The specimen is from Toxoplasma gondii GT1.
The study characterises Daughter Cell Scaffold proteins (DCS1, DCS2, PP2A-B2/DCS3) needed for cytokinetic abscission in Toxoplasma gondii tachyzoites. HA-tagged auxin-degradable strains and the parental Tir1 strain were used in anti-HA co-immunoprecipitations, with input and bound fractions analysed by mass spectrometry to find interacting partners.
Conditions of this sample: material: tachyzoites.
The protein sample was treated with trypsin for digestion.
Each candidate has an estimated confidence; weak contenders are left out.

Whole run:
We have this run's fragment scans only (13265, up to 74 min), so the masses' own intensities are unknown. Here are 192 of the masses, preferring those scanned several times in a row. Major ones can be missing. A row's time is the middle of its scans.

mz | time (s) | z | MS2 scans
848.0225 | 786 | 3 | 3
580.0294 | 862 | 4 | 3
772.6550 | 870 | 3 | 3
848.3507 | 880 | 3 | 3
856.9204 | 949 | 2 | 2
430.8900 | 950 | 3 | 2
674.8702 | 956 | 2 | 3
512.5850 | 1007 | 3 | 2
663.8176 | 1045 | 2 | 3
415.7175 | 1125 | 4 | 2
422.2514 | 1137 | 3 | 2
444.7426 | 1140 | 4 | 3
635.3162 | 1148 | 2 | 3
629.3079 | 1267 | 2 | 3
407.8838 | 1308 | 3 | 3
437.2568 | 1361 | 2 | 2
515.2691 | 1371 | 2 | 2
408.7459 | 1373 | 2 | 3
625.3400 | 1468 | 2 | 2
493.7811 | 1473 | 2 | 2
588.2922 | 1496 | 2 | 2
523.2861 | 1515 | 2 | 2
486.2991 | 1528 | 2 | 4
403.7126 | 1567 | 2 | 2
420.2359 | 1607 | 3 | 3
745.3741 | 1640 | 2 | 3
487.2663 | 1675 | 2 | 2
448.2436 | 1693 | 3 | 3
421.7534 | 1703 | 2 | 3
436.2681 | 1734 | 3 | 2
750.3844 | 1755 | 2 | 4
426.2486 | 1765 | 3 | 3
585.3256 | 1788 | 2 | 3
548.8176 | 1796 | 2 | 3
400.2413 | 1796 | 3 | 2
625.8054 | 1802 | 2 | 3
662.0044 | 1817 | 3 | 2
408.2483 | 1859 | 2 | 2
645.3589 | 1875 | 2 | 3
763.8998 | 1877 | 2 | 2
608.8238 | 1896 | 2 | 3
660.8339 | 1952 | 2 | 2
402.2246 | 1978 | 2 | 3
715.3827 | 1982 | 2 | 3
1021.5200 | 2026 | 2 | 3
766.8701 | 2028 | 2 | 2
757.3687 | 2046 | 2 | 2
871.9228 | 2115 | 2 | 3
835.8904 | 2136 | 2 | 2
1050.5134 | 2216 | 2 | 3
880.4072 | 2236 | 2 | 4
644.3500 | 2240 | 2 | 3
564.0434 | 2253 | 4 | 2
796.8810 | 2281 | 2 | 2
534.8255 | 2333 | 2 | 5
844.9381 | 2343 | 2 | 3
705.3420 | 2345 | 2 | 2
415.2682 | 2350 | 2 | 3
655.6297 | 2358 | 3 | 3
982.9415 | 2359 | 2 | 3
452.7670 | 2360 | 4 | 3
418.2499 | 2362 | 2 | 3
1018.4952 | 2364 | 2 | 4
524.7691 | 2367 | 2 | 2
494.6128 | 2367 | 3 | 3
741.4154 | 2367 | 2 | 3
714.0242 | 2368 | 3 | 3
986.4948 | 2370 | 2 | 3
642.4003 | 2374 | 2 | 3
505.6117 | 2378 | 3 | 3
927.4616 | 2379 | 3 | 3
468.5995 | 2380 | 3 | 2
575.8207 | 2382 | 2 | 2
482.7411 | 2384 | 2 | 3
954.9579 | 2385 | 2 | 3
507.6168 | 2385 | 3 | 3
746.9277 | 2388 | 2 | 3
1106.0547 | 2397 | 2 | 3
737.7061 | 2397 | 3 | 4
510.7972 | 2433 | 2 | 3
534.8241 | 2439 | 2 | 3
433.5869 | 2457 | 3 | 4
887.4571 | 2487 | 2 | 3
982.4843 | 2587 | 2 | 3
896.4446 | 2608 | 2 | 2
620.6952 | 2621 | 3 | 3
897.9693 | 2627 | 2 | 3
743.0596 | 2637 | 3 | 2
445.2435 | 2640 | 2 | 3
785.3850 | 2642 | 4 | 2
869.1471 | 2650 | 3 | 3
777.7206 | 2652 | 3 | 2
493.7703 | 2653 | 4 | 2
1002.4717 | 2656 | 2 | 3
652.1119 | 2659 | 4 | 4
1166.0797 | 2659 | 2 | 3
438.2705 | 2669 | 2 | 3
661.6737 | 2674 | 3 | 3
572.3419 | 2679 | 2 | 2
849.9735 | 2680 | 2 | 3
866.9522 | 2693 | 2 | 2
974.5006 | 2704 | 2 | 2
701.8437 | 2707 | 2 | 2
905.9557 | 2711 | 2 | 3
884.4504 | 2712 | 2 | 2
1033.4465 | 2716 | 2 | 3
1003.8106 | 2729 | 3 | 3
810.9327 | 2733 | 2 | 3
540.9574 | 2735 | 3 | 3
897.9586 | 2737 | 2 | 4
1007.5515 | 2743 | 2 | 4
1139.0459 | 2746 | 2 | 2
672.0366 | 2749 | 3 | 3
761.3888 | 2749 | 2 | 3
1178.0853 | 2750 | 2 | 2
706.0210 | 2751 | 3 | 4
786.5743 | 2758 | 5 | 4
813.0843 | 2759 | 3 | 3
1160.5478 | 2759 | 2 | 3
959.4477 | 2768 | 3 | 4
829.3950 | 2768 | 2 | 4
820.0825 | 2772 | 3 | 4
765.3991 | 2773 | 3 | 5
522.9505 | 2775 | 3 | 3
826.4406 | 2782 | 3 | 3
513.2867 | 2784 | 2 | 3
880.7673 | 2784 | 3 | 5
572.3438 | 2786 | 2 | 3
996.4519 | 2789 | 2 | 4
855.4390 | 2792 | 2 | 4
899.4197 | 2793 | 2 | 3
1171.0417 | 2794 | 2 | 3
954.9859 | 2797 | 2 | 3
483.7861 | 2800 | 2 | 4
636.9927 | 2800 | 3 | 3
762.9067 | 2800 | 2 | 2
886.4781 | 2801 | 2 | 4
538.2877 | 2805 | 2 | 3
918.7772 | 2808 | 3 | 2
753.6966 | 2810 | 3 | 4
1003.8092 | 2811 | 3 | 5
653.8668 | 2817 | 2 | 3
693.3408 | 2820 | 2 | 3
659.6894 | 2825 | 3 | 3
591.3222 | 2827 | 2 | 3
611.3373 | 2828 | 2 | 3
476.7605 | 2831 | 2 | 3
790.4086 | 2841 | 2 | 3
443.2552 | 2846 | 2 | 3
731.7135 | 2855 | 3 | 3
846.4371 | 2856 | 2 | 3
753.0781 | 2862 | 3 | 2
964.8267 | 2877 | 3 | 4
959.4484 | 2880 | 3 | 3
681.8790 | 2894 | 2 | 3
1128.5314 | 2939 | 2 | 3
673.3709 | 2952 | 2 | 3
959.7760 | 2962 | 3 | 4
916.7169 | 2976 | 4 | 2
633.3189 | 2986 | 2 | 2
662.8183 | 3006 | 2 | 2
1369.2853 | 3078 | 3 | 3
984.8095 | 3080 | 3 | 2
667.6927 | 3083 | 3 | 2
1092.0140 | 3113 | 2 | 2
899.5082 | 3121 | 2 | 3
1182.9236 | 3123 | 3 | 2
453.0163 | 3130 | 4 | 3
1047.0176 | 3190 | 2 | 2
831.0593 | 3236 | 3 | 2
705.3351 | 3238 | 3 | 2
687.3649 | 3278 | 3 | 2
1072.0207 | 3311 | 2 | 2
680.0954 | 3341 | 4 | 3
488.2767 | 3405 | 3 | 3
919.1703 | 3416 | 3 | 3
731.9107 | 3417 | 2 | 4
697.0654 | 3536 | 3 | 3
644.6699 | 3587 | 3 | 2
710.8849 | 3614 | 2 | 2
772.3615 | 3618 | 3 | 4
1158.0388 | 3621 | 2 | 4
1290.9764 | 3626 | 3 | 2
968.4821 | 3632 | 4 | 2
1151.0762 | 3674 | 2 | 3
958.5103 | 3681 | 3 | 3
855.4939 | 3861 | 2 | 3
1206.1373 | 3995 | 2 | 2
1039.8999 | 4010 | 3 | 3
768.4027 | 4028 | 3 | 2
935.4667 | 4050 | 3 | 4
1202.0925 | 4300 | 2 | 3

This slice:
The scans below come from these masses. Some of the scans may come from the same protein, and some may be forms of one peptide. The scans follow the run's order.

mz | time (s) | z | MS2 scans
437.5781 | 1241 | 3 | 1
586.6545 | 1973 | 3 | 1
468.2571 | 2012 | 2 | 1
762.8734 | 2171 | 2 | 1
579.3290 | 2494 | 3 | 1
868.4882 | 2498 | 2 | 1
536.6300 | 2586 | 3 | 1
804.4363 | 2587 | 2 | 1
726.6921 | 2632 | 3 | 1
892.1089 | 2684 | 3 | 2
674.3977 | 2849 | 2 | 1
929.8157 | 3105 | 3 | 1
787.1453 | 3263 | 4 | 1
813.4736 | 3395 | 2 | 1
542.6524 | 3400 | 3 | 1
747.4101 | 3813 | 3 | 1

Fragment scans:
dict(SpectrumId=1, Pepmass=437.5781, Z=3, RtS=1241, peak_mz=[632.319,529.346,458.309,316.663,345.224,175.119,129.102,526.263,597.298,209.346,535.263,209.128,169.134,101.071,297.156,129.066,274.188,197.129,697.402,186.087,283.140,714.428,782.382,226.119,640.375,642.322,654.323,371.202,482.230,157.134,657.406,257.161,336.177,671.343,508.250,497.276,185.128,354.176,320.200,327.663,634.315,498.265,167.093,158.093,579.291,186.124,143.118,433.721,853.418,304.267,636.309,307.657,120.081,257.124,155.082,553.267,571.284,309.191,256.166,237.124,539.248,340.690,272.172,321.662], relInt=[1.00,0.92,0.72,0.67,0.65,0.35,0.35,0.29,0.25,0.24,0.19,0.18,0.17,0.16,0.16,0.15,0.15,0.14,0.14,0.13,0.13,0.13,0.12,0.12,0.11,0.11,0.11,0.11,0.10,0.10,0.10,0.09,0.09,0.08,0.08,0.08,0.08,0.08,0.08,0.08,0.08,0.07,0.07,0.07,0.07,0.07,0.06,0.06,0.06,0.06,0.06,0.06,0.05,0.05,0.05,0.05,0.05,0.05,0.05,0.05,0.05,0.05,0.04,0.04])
Annotated peaks:
Imm-Q	101.071
internal GA	129.066
internal PG	155.082
internal AL-CO	157.134
y1-NH3	158.093
y1	175.119
internal AL	185.128
internal GQ	186.087
internal GK	186.124
internal PGA	226.119
internal ALA	256.166
internal AGQ	257.124
y2-NH3	257.161
y2	274.188
b3-H2O	283.140
internal PGAA	297.156
b8++	327.663
y3	345.224
internal PGAAG	354.176
y4	458.309
y11-NH3++	497.276
a6	498.265
b6-H2O	508.250
b6	526.263
y5	529.346
b7-H2O	579.291
b7	597.298
b8-H2O	636.309
y6-NH3	640.375
b8	654.323
y6	657.406
y7-NH3	697.402
y7	714.428
b9	782.382
b10	853.418
Leading candidate: DGKPGAAGQALAVR (prob. 0.99)

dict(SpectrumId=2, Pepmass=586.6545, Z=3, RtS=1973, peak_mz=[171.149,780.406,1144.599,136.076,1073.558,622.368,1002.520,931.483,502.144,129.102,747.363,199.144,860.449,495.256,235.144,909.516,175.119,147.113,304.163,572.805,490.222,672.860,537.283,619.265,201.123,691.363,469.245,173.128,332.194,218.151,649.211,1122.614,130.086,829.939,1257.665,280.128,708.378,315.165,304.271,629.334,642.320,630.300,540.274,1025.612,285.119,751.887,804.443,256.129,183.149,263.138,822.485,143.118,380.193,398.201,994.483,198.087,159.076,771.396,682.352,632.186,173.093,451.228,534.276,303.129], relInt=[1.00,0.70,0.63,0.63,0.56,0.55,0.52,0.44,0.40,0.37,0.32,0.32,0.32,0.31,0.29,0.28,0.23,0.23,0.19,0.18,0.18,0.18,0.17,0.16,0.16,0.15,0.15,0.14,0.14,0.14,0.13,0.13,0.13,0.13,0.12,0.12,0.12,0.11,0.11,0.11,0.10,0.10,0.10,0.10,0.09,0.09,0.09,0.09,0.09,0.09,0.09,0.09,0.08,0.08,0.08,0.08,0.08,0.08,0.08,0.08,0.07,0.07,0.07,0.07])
Annotated peaks:
internal SA	159.076
a2	171.149
internal SL-CO	173.128
y1	175.119
b2	199.144
internal SL	201.123
internal GSAS	303.129
y2	304.163
internal KEG	315.165
y4	490.222
y10++	537.283
y11++	572.805
y5	619.265
y13++	672.860
y14++	708.378
y6	747.363
y15++	751.887
y16-H2O++	771.396
y16++	780.406
y17++	829.939
y7	860.449
y8	931.483
y9	1002.520
y10	1073.558
y11	1144.599
y12	1257.665
Leading candidate: VVGSASLAAAALKEGEER (prob. 0.99)

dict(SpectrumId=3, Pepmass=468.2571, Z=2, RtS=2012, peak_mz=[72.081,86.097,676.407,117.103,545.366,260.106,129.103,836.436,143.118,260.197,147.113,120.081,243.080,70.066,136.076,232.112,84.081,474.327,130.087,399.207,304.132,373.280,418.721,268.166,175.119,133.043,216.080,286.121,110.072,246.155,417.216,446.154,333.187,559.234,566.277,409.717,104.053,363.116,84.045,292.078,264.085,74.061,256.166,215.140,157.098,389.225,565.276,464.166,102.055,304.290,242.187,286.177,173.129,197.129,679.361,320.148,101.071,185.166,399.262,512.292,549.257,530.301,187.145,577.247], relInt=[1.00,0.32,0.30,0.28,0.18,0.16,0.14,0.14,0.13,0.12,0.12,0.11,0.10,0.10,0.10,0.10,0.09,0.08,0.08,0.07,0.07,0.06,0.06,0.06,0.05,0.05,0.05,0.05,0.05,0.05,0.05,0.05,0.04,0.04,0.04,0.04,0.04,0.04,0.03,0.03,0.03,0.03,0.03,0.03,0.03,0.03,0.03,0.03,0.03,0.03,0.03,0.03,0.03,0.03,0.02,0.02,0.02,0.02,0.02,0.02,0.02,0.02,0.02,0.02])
Annotated peaks:
Imm-V	72.081
Imm-T	74.061
Imm-K-NH3	84.081
Imm-L/I	86.097
Imm-M	104.053
y1-H2O	129.103
y1-NH3	130.087
Imm-C(cam)	133.043
y1	147.113
internal TL-CO	187.145
internal TL-H2O	197.129
internal TL	215.140
a2	232.112
y2-H2O	242.187
b2	260.106
y2	260.197
internal C[Carbamidomethyl]M-CO	264.085
internal ATL-H2O	268.166
internal MAT-H2O	286.121
internal ATL	286.177
internal C[Carbamidomethyl]M	292.078
internal MAT	304.132
internal C[Carbamidomethyl]MA	363.116
y3	373.280
internal ATLL	399.262
y7-H2O++	409.717
internal MATL	417.216
y7++	418.721
internal C[Carbamidomethyl]MAT	464.166
y4	474.327
y5	545.366
y6	676.407
y7	836.436
Leading candidate: VC[Carbamidomethyl]MATLLK (prob. 0.99)

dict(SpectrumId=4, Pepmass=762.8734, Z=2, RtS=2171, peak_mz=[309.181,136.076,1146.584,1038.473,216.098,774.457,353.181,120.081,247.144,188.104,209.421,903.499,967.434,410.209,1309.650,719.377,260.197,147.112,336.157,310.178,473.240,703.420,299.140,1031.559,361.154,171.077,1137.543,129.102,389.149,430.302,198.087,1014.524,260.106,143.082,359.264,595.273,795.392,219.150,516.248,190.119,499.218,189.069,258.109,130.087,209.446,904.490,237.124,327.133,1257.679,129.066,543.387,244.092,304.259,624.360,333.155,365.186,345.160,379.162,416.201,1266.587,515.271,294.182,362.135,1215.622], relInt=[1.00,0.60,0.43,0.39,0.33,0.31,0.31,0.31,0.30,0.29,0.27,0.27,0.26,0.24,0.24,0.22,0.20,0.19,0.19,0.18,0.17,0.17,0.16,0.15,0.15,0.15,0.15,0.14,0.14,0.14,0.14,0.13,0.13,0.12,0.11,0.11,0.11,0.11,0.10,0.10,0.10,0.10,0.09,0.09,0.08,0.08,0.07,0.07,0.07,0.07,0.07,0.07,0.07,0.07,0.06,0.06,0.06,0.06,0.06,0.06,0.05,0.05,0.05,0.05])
Annotated peaks:
y1-H2O	129.102
y1-NH3	130.087
Imm-Y	136.076
y1	147.112
a2	188.104
b2-H2O	198.087
b2	216.098
y2	260.197
internal AC[Carbamidomethyl]L	345.160
y3	359.264
b3-H2O	361.154
b3-NH3	362.135
b3	379.162
y4	430.302
y5	543.387
y6	703.420
y7	774.457
y8	903.499
y9-NH3	1014.524
y9	1031.559
y10	1146.584
y11	1309.650
Leading candidate: NTYDQEAC[Carbamidomethyl]LAVLK (prob. 0.99)

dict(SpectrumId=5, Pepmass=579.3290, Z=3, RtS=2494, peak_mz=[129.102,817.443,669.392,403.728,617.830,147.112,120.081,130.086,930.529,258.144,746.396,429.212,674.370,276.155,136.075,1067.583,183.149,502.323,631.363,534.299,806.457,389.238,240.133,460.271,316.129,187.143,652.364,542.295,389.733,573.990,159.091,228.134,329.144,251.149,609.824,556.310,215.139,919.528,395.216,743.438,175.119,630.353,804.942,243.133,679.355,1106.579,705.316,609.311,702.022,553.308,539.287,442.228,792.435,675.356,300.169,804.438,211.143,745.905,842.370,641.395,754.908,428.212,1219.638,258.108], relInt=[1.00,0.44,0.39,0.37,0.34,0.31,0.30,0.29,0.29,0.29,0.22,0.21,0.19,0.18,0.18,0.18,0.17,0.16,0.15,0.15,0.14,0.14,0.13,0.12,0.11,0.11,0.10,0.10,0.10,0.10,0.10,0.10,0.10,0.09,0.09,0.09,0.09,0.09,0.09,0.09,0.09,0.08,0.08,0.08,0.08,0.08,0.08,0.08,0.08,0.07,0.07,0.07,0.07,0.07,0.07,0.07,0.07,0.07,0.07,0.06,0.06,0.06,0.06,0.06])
Annotated peaks:
y1-H2O	129.102
y1-NH3	130.086
y1	147.112
Imm-W	159.091
b2-NH3	211.143
internal EL-CO	215.139
internal VQ	228.134
internal EL	243.133
internal IH	251.149
internal QE	258.108
y2-H2O	258.144
y2	276.155
internal LW	300.169
internal WE	316.129
internal QEA	329.144
y3	389.238
b7-NH3++	395.216
b7++	403.728
internal VQEA	428.212
internal LWE	429.212
internal QEAI	442.228
b8++	460.271
y4	502.323
y8++	534.299
b5-NH3	539.287
internal LWEL	542.295
b9++	553.308
b5	556.310
b10-NH3++	609.311
b10++	617.830
y5	631.363
a6	641.395
b6-NH3	652.364
b6	669.392
b11++	674.370
y12-H2O++	745.905
y12-NH3++	746.396
y12++	754.908
y13++	804.438
y13++ 13C	804.942
b7	806.457
y6	817.443
b8	919.528
y7	930.529
y8	1067.583
Leading candidate: KVQEAIHLWELLEK (prob. 0.99)

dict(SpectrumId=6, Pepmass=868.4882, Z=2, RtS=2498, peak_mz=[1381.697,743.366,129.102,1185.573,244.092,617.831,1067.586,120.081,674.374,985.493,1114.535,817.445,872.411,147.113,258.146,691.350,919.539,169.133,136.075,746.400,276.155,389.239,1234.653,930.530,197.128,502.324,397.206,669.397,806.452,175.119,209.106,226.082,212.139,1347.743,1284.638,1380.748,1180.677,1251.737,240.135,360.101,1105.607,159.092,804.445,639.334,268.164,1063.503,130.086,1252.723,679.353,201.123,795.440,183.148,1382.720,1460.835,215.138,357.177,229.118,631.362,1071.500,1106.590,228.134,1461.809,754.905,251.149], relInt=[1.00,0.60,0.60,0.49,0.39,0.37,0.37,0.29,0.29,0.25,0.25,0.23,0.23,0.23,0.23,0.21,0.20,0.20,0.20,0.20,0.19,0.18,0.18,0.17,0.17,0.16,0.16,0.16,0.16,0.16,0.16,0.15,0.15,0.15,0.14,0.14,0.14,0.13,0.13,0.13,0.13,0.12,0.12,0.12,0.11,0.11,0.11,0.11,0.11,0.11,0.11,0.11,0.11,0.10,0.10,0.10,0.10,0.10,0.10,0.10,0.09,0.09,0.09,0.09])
Same neutral mass as scan 5, in a different charge state and at about the same time. Recurring here: scan 5's y3, y4, y5, y6, y7, y8, y12++ and y13++.
Annotated peaks:
y1-H2O	129.102
y1-NH3	130.086
y1	147.113
Imm-W	159.092
y2-H2O	258.146
y2	276.155
internal VQE	357.177
y3	389.239
y4	502.324
b10++	617.831
y5	631.362
b6	669.397
b11++	674.374
y12-NH3++	746.400
y12++	754.905
b13++	795.440
y13++	804.445
b7	806.452
y6	817.445
b8	919.539
y7	930.530
y8	1067.586
b9	1105.607
y9	1180.677
b10	1234.653
b11	1347.743
y11	1380.748
b12	1460.835
Leading candidate: KVQEAIHLWELLEK (prob. 0.99)

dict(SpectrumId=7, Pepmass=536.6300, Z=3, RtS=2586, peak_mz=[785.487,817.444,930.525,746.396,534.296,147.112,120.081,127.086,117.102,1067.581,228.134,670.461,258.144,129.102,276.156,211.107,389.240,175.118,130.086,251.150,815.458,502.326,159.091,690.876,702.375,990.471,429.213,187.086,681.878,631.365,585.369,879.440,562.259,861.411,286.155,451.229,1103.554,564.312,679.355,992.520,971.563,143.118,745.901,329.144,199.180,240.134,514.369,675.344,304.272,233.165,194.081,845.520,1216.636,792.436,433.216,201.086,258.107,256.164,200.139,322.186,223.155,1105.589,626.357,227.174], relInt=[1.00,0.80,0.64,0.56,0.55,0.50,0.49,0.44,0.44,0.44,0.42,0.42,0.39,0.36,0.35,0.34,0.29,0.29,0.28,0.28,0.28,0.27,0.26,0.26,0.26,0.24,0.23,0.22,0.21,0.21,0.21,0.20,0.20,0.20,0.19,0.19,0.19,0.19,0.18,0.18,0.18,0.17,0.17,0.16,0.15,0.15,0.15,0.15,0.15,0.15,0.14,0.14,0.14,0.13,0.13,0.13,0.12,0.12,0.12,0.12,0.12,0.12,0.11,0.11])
Compared with scan 6, the neutral mass is about 128.09 Da lighter. Recurring here: that scan's y1, y2, y3, y4, y5, y6, y7 and y8.
Annotated peaks:
y1-H2O	129.102
y1-NH3	130.086
y1	147.112
Imm-W	159.091
internal LL-CO	199.180
a2	200.139
internal EA	201.086
b2-NH3	211.107
internal IH-CO	223.155
internal LL	227.174
b2	228.134
internal IH	251.150
internal QE	258.107
y2-H2O	258.144
y2	276.156
internal AIH	322.186
internal QEA	329.144
y3	389.240
internal LWE	429.213
internal EAIH	451.229
y4	502.326
y8++	534.296
y10++	626.357
y5	631.365
y11-H2O++	681.878
y11++	690.876
y12-H2O++	745.901
y12-NH3++	746.396
y6	817.444
y7	930.525
y8	1067.581
Leading candidate: VQEAIHLWELLEK (prob. 0.99)

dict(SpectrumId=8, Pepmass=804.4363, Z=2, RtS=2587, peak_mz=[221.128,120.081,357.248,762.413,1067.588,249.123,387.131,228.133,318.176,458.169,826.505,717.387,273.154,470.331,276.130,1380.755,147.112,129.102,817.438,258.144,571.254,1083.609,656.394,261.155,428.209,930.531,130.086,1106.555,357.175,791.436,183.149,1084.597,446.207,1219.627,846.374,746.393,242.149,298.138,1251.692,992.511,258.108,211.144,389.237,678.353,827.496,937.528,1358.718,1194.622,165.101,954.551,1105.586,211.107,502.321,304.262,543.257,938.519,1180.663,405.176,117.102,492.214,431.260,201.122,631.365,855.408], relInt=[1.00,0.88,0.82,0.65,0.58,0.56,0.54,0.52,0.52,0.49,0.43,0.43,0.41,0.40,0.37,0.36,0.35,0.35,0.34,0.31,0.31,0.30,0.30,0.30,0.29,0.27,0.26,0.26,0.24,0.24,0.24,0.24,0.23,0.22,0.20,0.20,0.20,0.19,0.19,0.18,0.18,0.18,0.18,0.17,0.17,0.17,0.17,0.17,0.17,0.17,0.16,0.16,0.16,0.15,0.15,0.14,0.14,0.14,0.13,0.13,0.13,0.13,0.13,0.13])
The same neutral mass as scan 7, in a different charge state and at about the same time. Shared peaks include scan 7's b2, y1, y3, y4, y5, y6, y7 and y8.
Annotated peaks:
y1-H2O	129.102
y1-NH3	130.086
y1	147.112
b2-NH3	211.107
b2	228.133
y2-H2O	258.144
b3	357.175
y3	389.237
b4	428.209
y4	502.321
y5	631.365
b6	678.353
y12-NH3++	746.393
b7	791.436
y6	817.438
y7	930.531
y8	1067.588
b9	1106.555
y9	1180.663
b10	1219.627
y10	1251.692
y11	1380.755
Leading candidate: VQEAIHLWELLEK (prob. 0.90)

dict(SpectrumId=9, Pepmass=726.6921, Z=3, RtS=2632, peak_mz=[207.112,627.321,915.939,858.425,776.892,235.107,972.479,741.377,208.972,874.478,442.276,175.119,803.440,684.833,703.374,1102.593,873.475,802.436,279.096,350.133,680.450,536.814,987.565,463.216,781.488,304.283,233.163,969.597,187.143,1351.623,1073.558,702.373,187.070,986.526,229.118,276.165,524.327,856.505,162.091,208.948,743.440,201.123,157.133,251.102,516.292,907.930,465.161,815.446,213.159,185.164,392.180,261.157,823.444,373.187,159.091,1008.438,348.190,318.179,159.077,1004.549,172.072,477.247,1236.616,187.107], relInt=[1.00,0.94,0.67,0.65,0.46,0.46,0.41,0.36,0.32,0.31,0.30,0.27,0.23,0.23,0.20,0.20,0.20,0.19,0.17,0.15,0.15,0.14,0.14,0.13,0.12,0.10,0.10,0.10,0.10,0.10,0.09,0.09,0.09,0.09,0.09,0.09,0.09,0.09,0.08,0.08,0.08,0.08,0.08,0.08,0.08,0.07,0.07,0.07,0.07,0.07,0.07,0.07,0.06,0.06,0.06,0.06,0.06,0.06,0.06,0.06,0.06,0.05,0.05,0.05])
Annotated peaks:
y1	175.119
internal ID-CO	201.123
a2	207.112
internal ID	229.118
internal FI-CO	233.163
b2	235.107
internal YS	251.102
internal FI	261.157
internal DY	279.096
b3	348.190
internal DYA	350.133
internal IDY	392.180
b4	463.216
y4-NH3	524.327
y10++	627.321
y11++	684.833
y12++	741.377
y13++	776.892
y7-NH3	823.444
y14++	858.425
y15++	915.939
y16++	972.479
y10-NH3	1236.616
y11-NH3	1351.623
Leading candidate: SFIDYAIDYSYNNAPLRR (prob. 0.90)

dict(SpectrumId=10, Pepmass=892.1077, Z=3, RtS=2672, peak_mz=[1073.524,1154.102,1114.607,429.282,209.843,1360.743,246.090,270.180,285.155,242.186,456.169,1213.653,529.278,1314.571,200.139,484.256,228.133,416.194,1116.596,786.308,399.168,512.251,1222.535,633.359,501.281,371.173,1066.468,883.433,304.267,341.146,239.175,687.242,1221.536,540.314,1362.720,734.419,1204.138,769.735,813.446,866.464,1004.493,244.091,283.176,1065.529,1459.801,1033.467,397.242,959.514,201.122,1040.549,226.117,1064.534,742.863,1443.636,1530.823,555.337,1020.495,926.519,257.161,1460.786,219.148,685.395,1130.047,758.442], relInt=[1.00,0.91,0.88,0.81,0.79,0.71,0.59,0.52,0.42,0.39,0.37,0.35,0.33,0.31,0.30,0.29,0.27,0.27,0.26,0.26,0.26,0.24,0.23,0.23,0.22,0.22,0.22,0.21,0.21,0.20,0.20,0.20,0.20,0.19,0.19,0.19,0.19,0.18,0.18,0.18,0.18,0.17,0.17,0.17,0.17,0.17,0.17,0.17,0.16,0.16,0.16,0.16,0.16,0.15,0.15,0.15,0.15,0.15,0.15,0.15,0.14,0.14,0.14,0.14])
Annotated peaks:
internal PGK	283.176
internal PNE	341.146
b4-NH3	399.168
b4	416.194
y4	429.282
internal PNED	456.169
a5	501.281
b5-NH3	512.251
b5	529.278
y5-NH3	540.314
y6	685.395
y7	813.446
y8	926.519
y9-NH3	1040.549
y19-H2O++	1064.534
y19++	1073.524
y10	1114.607
y20++	1130.047
y11	1213.653
b12	1314.571
y12	1360.743
b13-H2O	1443.636
y13	1459.801
y14	1530.823
Leading candidate: GIMNLPNEDC[Carbamidomethyl]AVFVGMLQQQPGKK (prob. 0.90)

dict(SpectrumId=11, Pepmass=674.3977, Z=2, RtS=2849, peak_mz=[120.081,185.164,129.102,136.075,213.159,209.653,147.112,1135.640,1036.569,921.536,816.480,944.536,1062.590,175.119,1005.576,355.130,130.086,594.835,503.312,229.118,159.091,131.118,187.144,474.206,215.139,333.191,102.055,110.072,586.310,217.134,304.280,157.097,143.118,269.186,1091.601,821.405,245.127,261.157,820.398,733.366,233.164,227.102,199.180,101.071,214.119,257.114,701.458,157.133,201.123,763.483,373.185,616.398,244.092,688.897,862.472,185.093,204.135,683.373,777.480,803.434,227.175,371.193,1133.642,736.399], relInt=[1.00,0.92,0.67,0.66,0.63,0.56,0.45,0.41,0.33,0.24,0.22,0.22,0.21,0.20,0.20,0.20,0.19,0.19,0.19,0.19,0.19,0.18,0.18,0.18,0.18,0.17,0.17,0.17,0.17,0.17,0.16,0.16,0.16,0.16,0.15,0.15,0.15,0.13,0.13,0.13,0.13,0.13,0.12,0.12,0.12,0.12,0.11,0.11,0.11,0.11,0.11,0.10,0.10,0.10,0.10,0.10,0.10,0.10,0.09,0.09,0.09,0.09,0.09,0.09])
Annotated peaks:
Imm-F	120.081
y1-H2O	129.102
y1-NH3	130.086
y1	147.112
a2	185.164
b2	213.159
y5	503.312
y6	616.398
y7	763.483
y9	921.536
y10	1036.569
y11	1135.640
Leading candidate: VLVDGTFLTAALK (prob. 0.99)

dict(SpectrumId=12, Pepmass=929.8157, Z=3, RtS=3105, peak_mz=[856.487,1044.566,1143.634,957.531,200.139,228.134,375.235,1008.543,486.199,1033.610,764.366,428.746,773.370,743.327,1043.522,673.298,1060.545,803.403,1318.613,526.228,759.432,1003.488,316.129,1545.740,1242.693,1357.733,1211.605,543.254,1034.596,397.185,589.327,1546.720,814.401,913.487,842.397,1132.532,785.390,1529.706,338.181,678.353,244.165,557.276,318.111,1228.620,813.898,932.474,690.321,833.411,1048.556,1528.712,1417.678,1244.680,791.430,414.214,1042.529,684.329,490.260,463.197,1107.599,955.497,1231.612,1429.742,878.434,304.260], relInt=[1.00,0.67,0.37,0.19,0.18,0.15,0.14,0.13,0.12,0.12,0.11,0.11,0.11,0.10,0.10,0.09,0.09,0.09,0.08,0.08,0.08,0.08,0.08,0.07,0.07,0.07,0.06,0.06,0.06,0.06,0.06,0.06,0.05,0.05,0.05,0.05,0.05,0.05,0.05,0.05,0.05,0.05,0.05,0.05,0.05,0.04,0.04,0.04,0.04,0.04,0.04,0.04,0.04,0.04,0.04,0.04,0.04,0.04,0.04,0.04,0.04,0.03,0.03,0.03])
Annotated peaks:
a2	200.139
b2	228.134
internal WE	316.129
internal MAD	318.111
y3	375.235
b3-NH3	397.185
b3	414.214
y8++	428.746
internal WEF	463.197
internal PAMAD	486.199
y4	490.260
b4-NH3	526.228
b4	543.254
y5	589.327
b5-NH3	673.298
b5	690.321
y7	759.432
b13-H2O++	764.366
b13++	773.370
b6-H2O	785.390
b6	803.403
b14-H2O++	813.898
b14-NH3++	814.401
y8	856.487
b7-H2O	913.487
y9	957.531
b8-H2O	1042.529
b19++	1043.522
y10	1044.566
b8	1060.545
y11	1143.634
b10-NH3	1211.605
b10	1228.620
y12	1242.693
y13	1357.733
b13-NH3	1528.712
b13-NH3 13C	1529.706
b13	1545.740
Leading candidate: QVWEFLKEPAMADVVSTPGLVDSIR (prob. 0.99)

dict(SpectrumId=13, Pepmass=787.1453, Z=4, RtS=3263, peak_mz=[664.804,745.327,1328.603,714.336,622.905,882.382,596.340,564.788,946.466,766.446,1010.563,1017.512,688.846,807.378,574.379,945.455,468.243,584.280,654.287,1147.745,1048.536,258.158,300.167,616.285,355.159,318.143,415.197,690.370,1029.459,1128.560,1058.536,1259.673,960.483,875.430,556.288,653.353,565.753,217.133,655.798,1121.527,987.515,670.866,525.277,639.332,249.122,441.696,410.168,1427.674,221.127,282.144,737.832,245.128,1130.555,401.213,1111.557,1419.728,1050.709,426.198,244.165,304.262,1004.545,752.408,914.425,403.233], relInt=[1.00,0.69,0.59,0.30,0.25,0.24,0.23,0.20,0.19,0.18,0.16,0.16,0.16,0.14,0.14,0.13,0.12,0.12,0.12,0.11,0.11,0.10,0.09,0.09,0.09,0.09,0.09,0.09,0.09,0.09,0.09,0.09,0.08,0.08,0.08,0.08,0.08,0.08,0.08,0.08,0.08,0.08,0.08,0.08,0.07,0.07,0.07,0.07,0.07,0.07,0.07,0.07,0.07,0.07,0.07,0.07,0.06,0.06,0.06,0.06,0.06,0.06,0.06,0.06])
Annotated peaks:
internal PF-CO	217.133
internal TF-CO	221.127
internal PF	245.128
internal TF	249.122
internal LW	300.167
internal PGAE	355.159
y3	401.213
internal FFD	410.168
internal DLW	415.197
y7++	441.696
internal PGAEL	468.243
y9++	565.753
internal PTTFH	584.280
y10++	616.285
b7	653.353
internal PFFFD	654.287
y11-H2O++	655.798
y11++	664.804
y12++	714.336
y6	745.327
b8	766.446
y13++	807.378
y7	882.382
b10	1010.563
y8	1029.459
y11	1328.603
b13	1419.728
y12	1427.674
Leading candidate: AVKPGAELPFFFDLWVPTTFHPSC[Carbamidomethyl]PER (prob. 0.99)

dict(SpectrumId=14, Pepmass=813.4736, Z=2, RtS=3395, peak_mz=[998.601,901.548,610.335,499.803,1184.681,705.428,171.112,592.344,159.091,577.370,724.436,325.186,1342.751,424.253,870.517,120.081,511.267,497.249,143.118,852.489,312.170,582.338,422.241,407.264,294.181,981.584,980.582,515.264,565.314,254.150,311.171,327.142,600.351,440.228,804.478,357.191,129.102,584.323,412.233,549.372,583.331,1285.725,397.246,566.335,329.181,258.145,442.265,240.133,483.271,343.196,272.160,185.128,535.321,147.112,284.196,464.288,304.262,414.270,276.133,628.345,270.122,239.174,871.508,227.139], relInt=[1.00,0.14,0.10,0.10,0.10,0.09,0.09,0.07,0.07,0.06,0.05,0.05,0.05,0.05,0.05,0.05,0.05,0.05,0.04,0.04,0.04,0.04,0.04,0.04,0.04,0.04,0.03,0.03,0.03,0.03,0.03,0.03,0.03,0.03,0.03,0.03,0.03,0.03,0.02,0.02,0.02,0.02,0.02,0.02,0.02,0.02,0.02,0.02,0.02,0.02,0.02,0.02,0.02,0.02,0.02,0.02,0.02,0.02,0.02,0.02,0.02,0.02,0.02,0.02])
Annotated peaks:
Imm-F	120.081
y1-H2O	129.102
a2	143.118
y1	147.112
Imm-W	159.091
b2	171.112
internal AL	185.128
internal LGT-H2O	254.150
y2-NH3	258.145
internal LGT	272.160
internal FQ	276.133
b3	284.196
internal PPV	294.181
internal ALGT	343.196
internal PPVL	407.264
a5	414.270
y3	422.241
b5-H2O	424.253
b5	442.265
internal PPVLG	464.288
y9++	499.803
y4	535.321
internal PPVLGL	577.370
y5	592.344
a6	600.351
b6-H2O	610.335
b6	628.345
y6	705.428
y8	901.548
y9-NH3	981.584
y9	998.601
y10	1184.681
y11	1285.725
y12	1342.751
Leading candidate: VALGTWPPVLGLFQK (prob. 0.99)

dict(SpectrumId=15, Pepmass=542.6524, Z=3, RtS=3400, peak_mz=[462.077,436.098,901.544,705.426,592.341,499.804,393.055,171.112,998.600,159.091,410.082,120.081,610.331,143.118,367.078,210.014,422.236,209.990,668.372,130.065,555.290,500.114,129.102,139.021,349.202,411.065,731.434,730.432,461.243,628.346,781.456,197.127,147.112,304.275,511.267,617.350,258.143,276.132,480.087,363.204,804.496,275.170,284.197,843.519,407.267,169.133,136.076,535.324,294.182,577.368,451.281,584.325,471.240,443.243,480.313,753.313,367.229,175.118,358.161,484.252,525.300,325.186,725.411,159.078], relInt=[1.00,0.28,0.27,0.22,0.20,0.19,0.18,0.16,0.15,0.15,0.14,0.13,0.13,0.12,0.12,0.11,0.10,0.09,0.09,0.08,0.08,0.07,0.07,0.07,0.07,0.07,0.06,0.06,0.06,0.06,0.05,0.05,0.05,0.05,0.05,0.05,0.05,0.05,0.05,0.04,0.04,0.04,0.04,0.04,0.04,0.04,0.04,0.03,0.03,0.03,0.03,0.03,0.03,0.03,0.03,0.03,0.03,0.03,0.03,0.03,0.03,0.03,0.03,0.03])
The same neutral mass as scan 14, at another charge and at about the same time. The peaks in common include scan 14's y1, y3, y4, y5, y6, y8, y9 and y9++.
Annotated peaks:
Imm-F	120.081
y1-H2O	129.102
a2	143.118
y1	147.112
Imm-W	159.091
b2	171.112
y2-NH3	258.143
y2	275.170
b3	284.197
internal PPV	294.182
internal PPVL	407.267
y3	422.236
y8++	451.281
internal PVLGL	480.313
y9++	499.804
y4	535.324
internal PPVLGL	577.368
y10-NH3++	584.325
y5	592.341
b6-H2O	610.331
b6	628.346
y6	705.426
b7	725.411
y7	804.496
y8	901.544
y9	998.600
Leading candidate: VALGTWPPVLGLFQK (prob. 0.99)

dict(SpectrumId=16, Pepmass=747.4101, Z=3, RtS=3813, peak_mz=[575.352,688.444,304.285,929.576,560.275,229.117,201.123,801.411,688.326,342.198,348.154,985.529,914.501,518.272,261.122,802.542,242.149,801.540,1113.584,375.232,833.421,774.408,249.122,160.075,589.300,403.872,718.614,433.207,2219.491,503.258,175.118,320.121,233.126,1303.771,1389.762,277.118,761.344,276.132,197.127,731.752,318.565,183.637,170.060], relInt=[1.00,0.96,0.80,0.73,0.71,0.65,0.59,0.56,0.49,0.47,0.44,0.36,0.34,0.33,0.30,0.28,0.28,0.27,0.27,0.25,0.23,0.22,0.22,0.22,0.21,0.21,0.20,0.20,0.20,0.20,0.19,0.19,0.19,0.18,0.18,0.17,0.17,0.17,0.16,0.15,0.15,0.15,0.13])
Annotated peaks: none made
Leading candidate: none found

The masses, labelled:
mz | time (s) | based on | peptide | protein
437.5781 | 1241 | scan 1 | DGKPGAAGQALAVR | Eukaryotic translation initiation factor 3 subunit K (S7UXN8)
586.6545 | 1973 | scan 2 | VVGSASLAAAALKEGEER | Eukaryotic translation initiation factor 3 subunit K (S7UXN8)
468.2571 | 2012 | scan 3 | VC[Carbamidomethyl]MATLLK | Eukaryotic translation initiation factor 3 subunit K (S7UXN8)
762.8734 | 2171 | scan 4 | NTYDQEAC[Carbamidomethyl]LAVLK | Eukaryotic translation initiation factor 3 subunit K (S7UXN8)
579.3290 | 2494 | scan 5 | KVQEAIHLWELLEK | Eukaryotic translation initiation factor 3 subunit K (S7UXN8)
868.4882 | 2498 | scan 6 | KVQEAIHLWELLEK | Eukaryotic translation initiation factor 3 subunit K (S7UXN8)
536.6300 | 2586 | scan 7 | VQEAIHLWELLEK | Eukaryotic translation initiation factor 3 subunit K (S7UXN8)
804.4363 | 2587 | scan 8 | VQEAIHLWELLEK | Eukaryotic translation initiation factor 3 subunit K (S7UXN8)
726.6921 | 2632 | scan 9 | SFIDYAIDYSYNNAPLRR | Enoyl-acyl carrier reductase ENR (A0A125YZQ9)
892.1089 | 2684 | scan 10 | GIMNLPNEDC[Carbamidomethyl]AVFVGMLQQQPGKK | Eukaryotic translation initiation factor 3 subunit K (S7UXN8)
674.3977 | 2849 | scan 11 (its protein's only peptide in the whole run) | VLVDGTFLTAALK | U3 snoRNP, related protein (S7VXN4) (rests on one peptide)
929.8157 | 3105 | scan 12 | QVWEFLKEPAMADVVSTPGLVDSIR | Eukaryotic translation initiation factor 3 subunit K (S7UXN8)
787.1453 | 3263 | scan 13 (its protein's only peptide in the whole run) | AVKPGAELPFFFDLWVPTTFHPSC[Carbamidomethyl]PER | KH domain protein (S7USV7) (rests on one peptide)
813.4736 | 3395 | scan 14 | VALGTWPPVLGLFQK | Enoyl-acyl carrier reductase ENR (A0A125YZQ9)
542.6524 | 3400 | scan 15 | VALGTWPPVLGLFQK | Enoyl-acyl carrier reductase ENR (A0A125YZQ9)
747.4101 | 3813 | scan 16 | unknown | -

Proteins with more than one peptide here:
- Scans 1, 2, 3, 4, 5, 6, 7, 8, 10 and 12: 8 peptides of Eukaryotic translation initiation factor 3 subunit K (TGGT1_262040, S7UXN8). These scans cover residues 46-58, 79-102, 106-119, 124-148, 213-230, 235-248 and 262-269 of its 269 residues.
- Scans 9, 14 and 15: 2 peptides of Enoyl-acyl carrier reductase ENR (TGGT1_251930, A0A125YZQ9). These scans cover residues 140-154 and 344-361 of its 417 residues.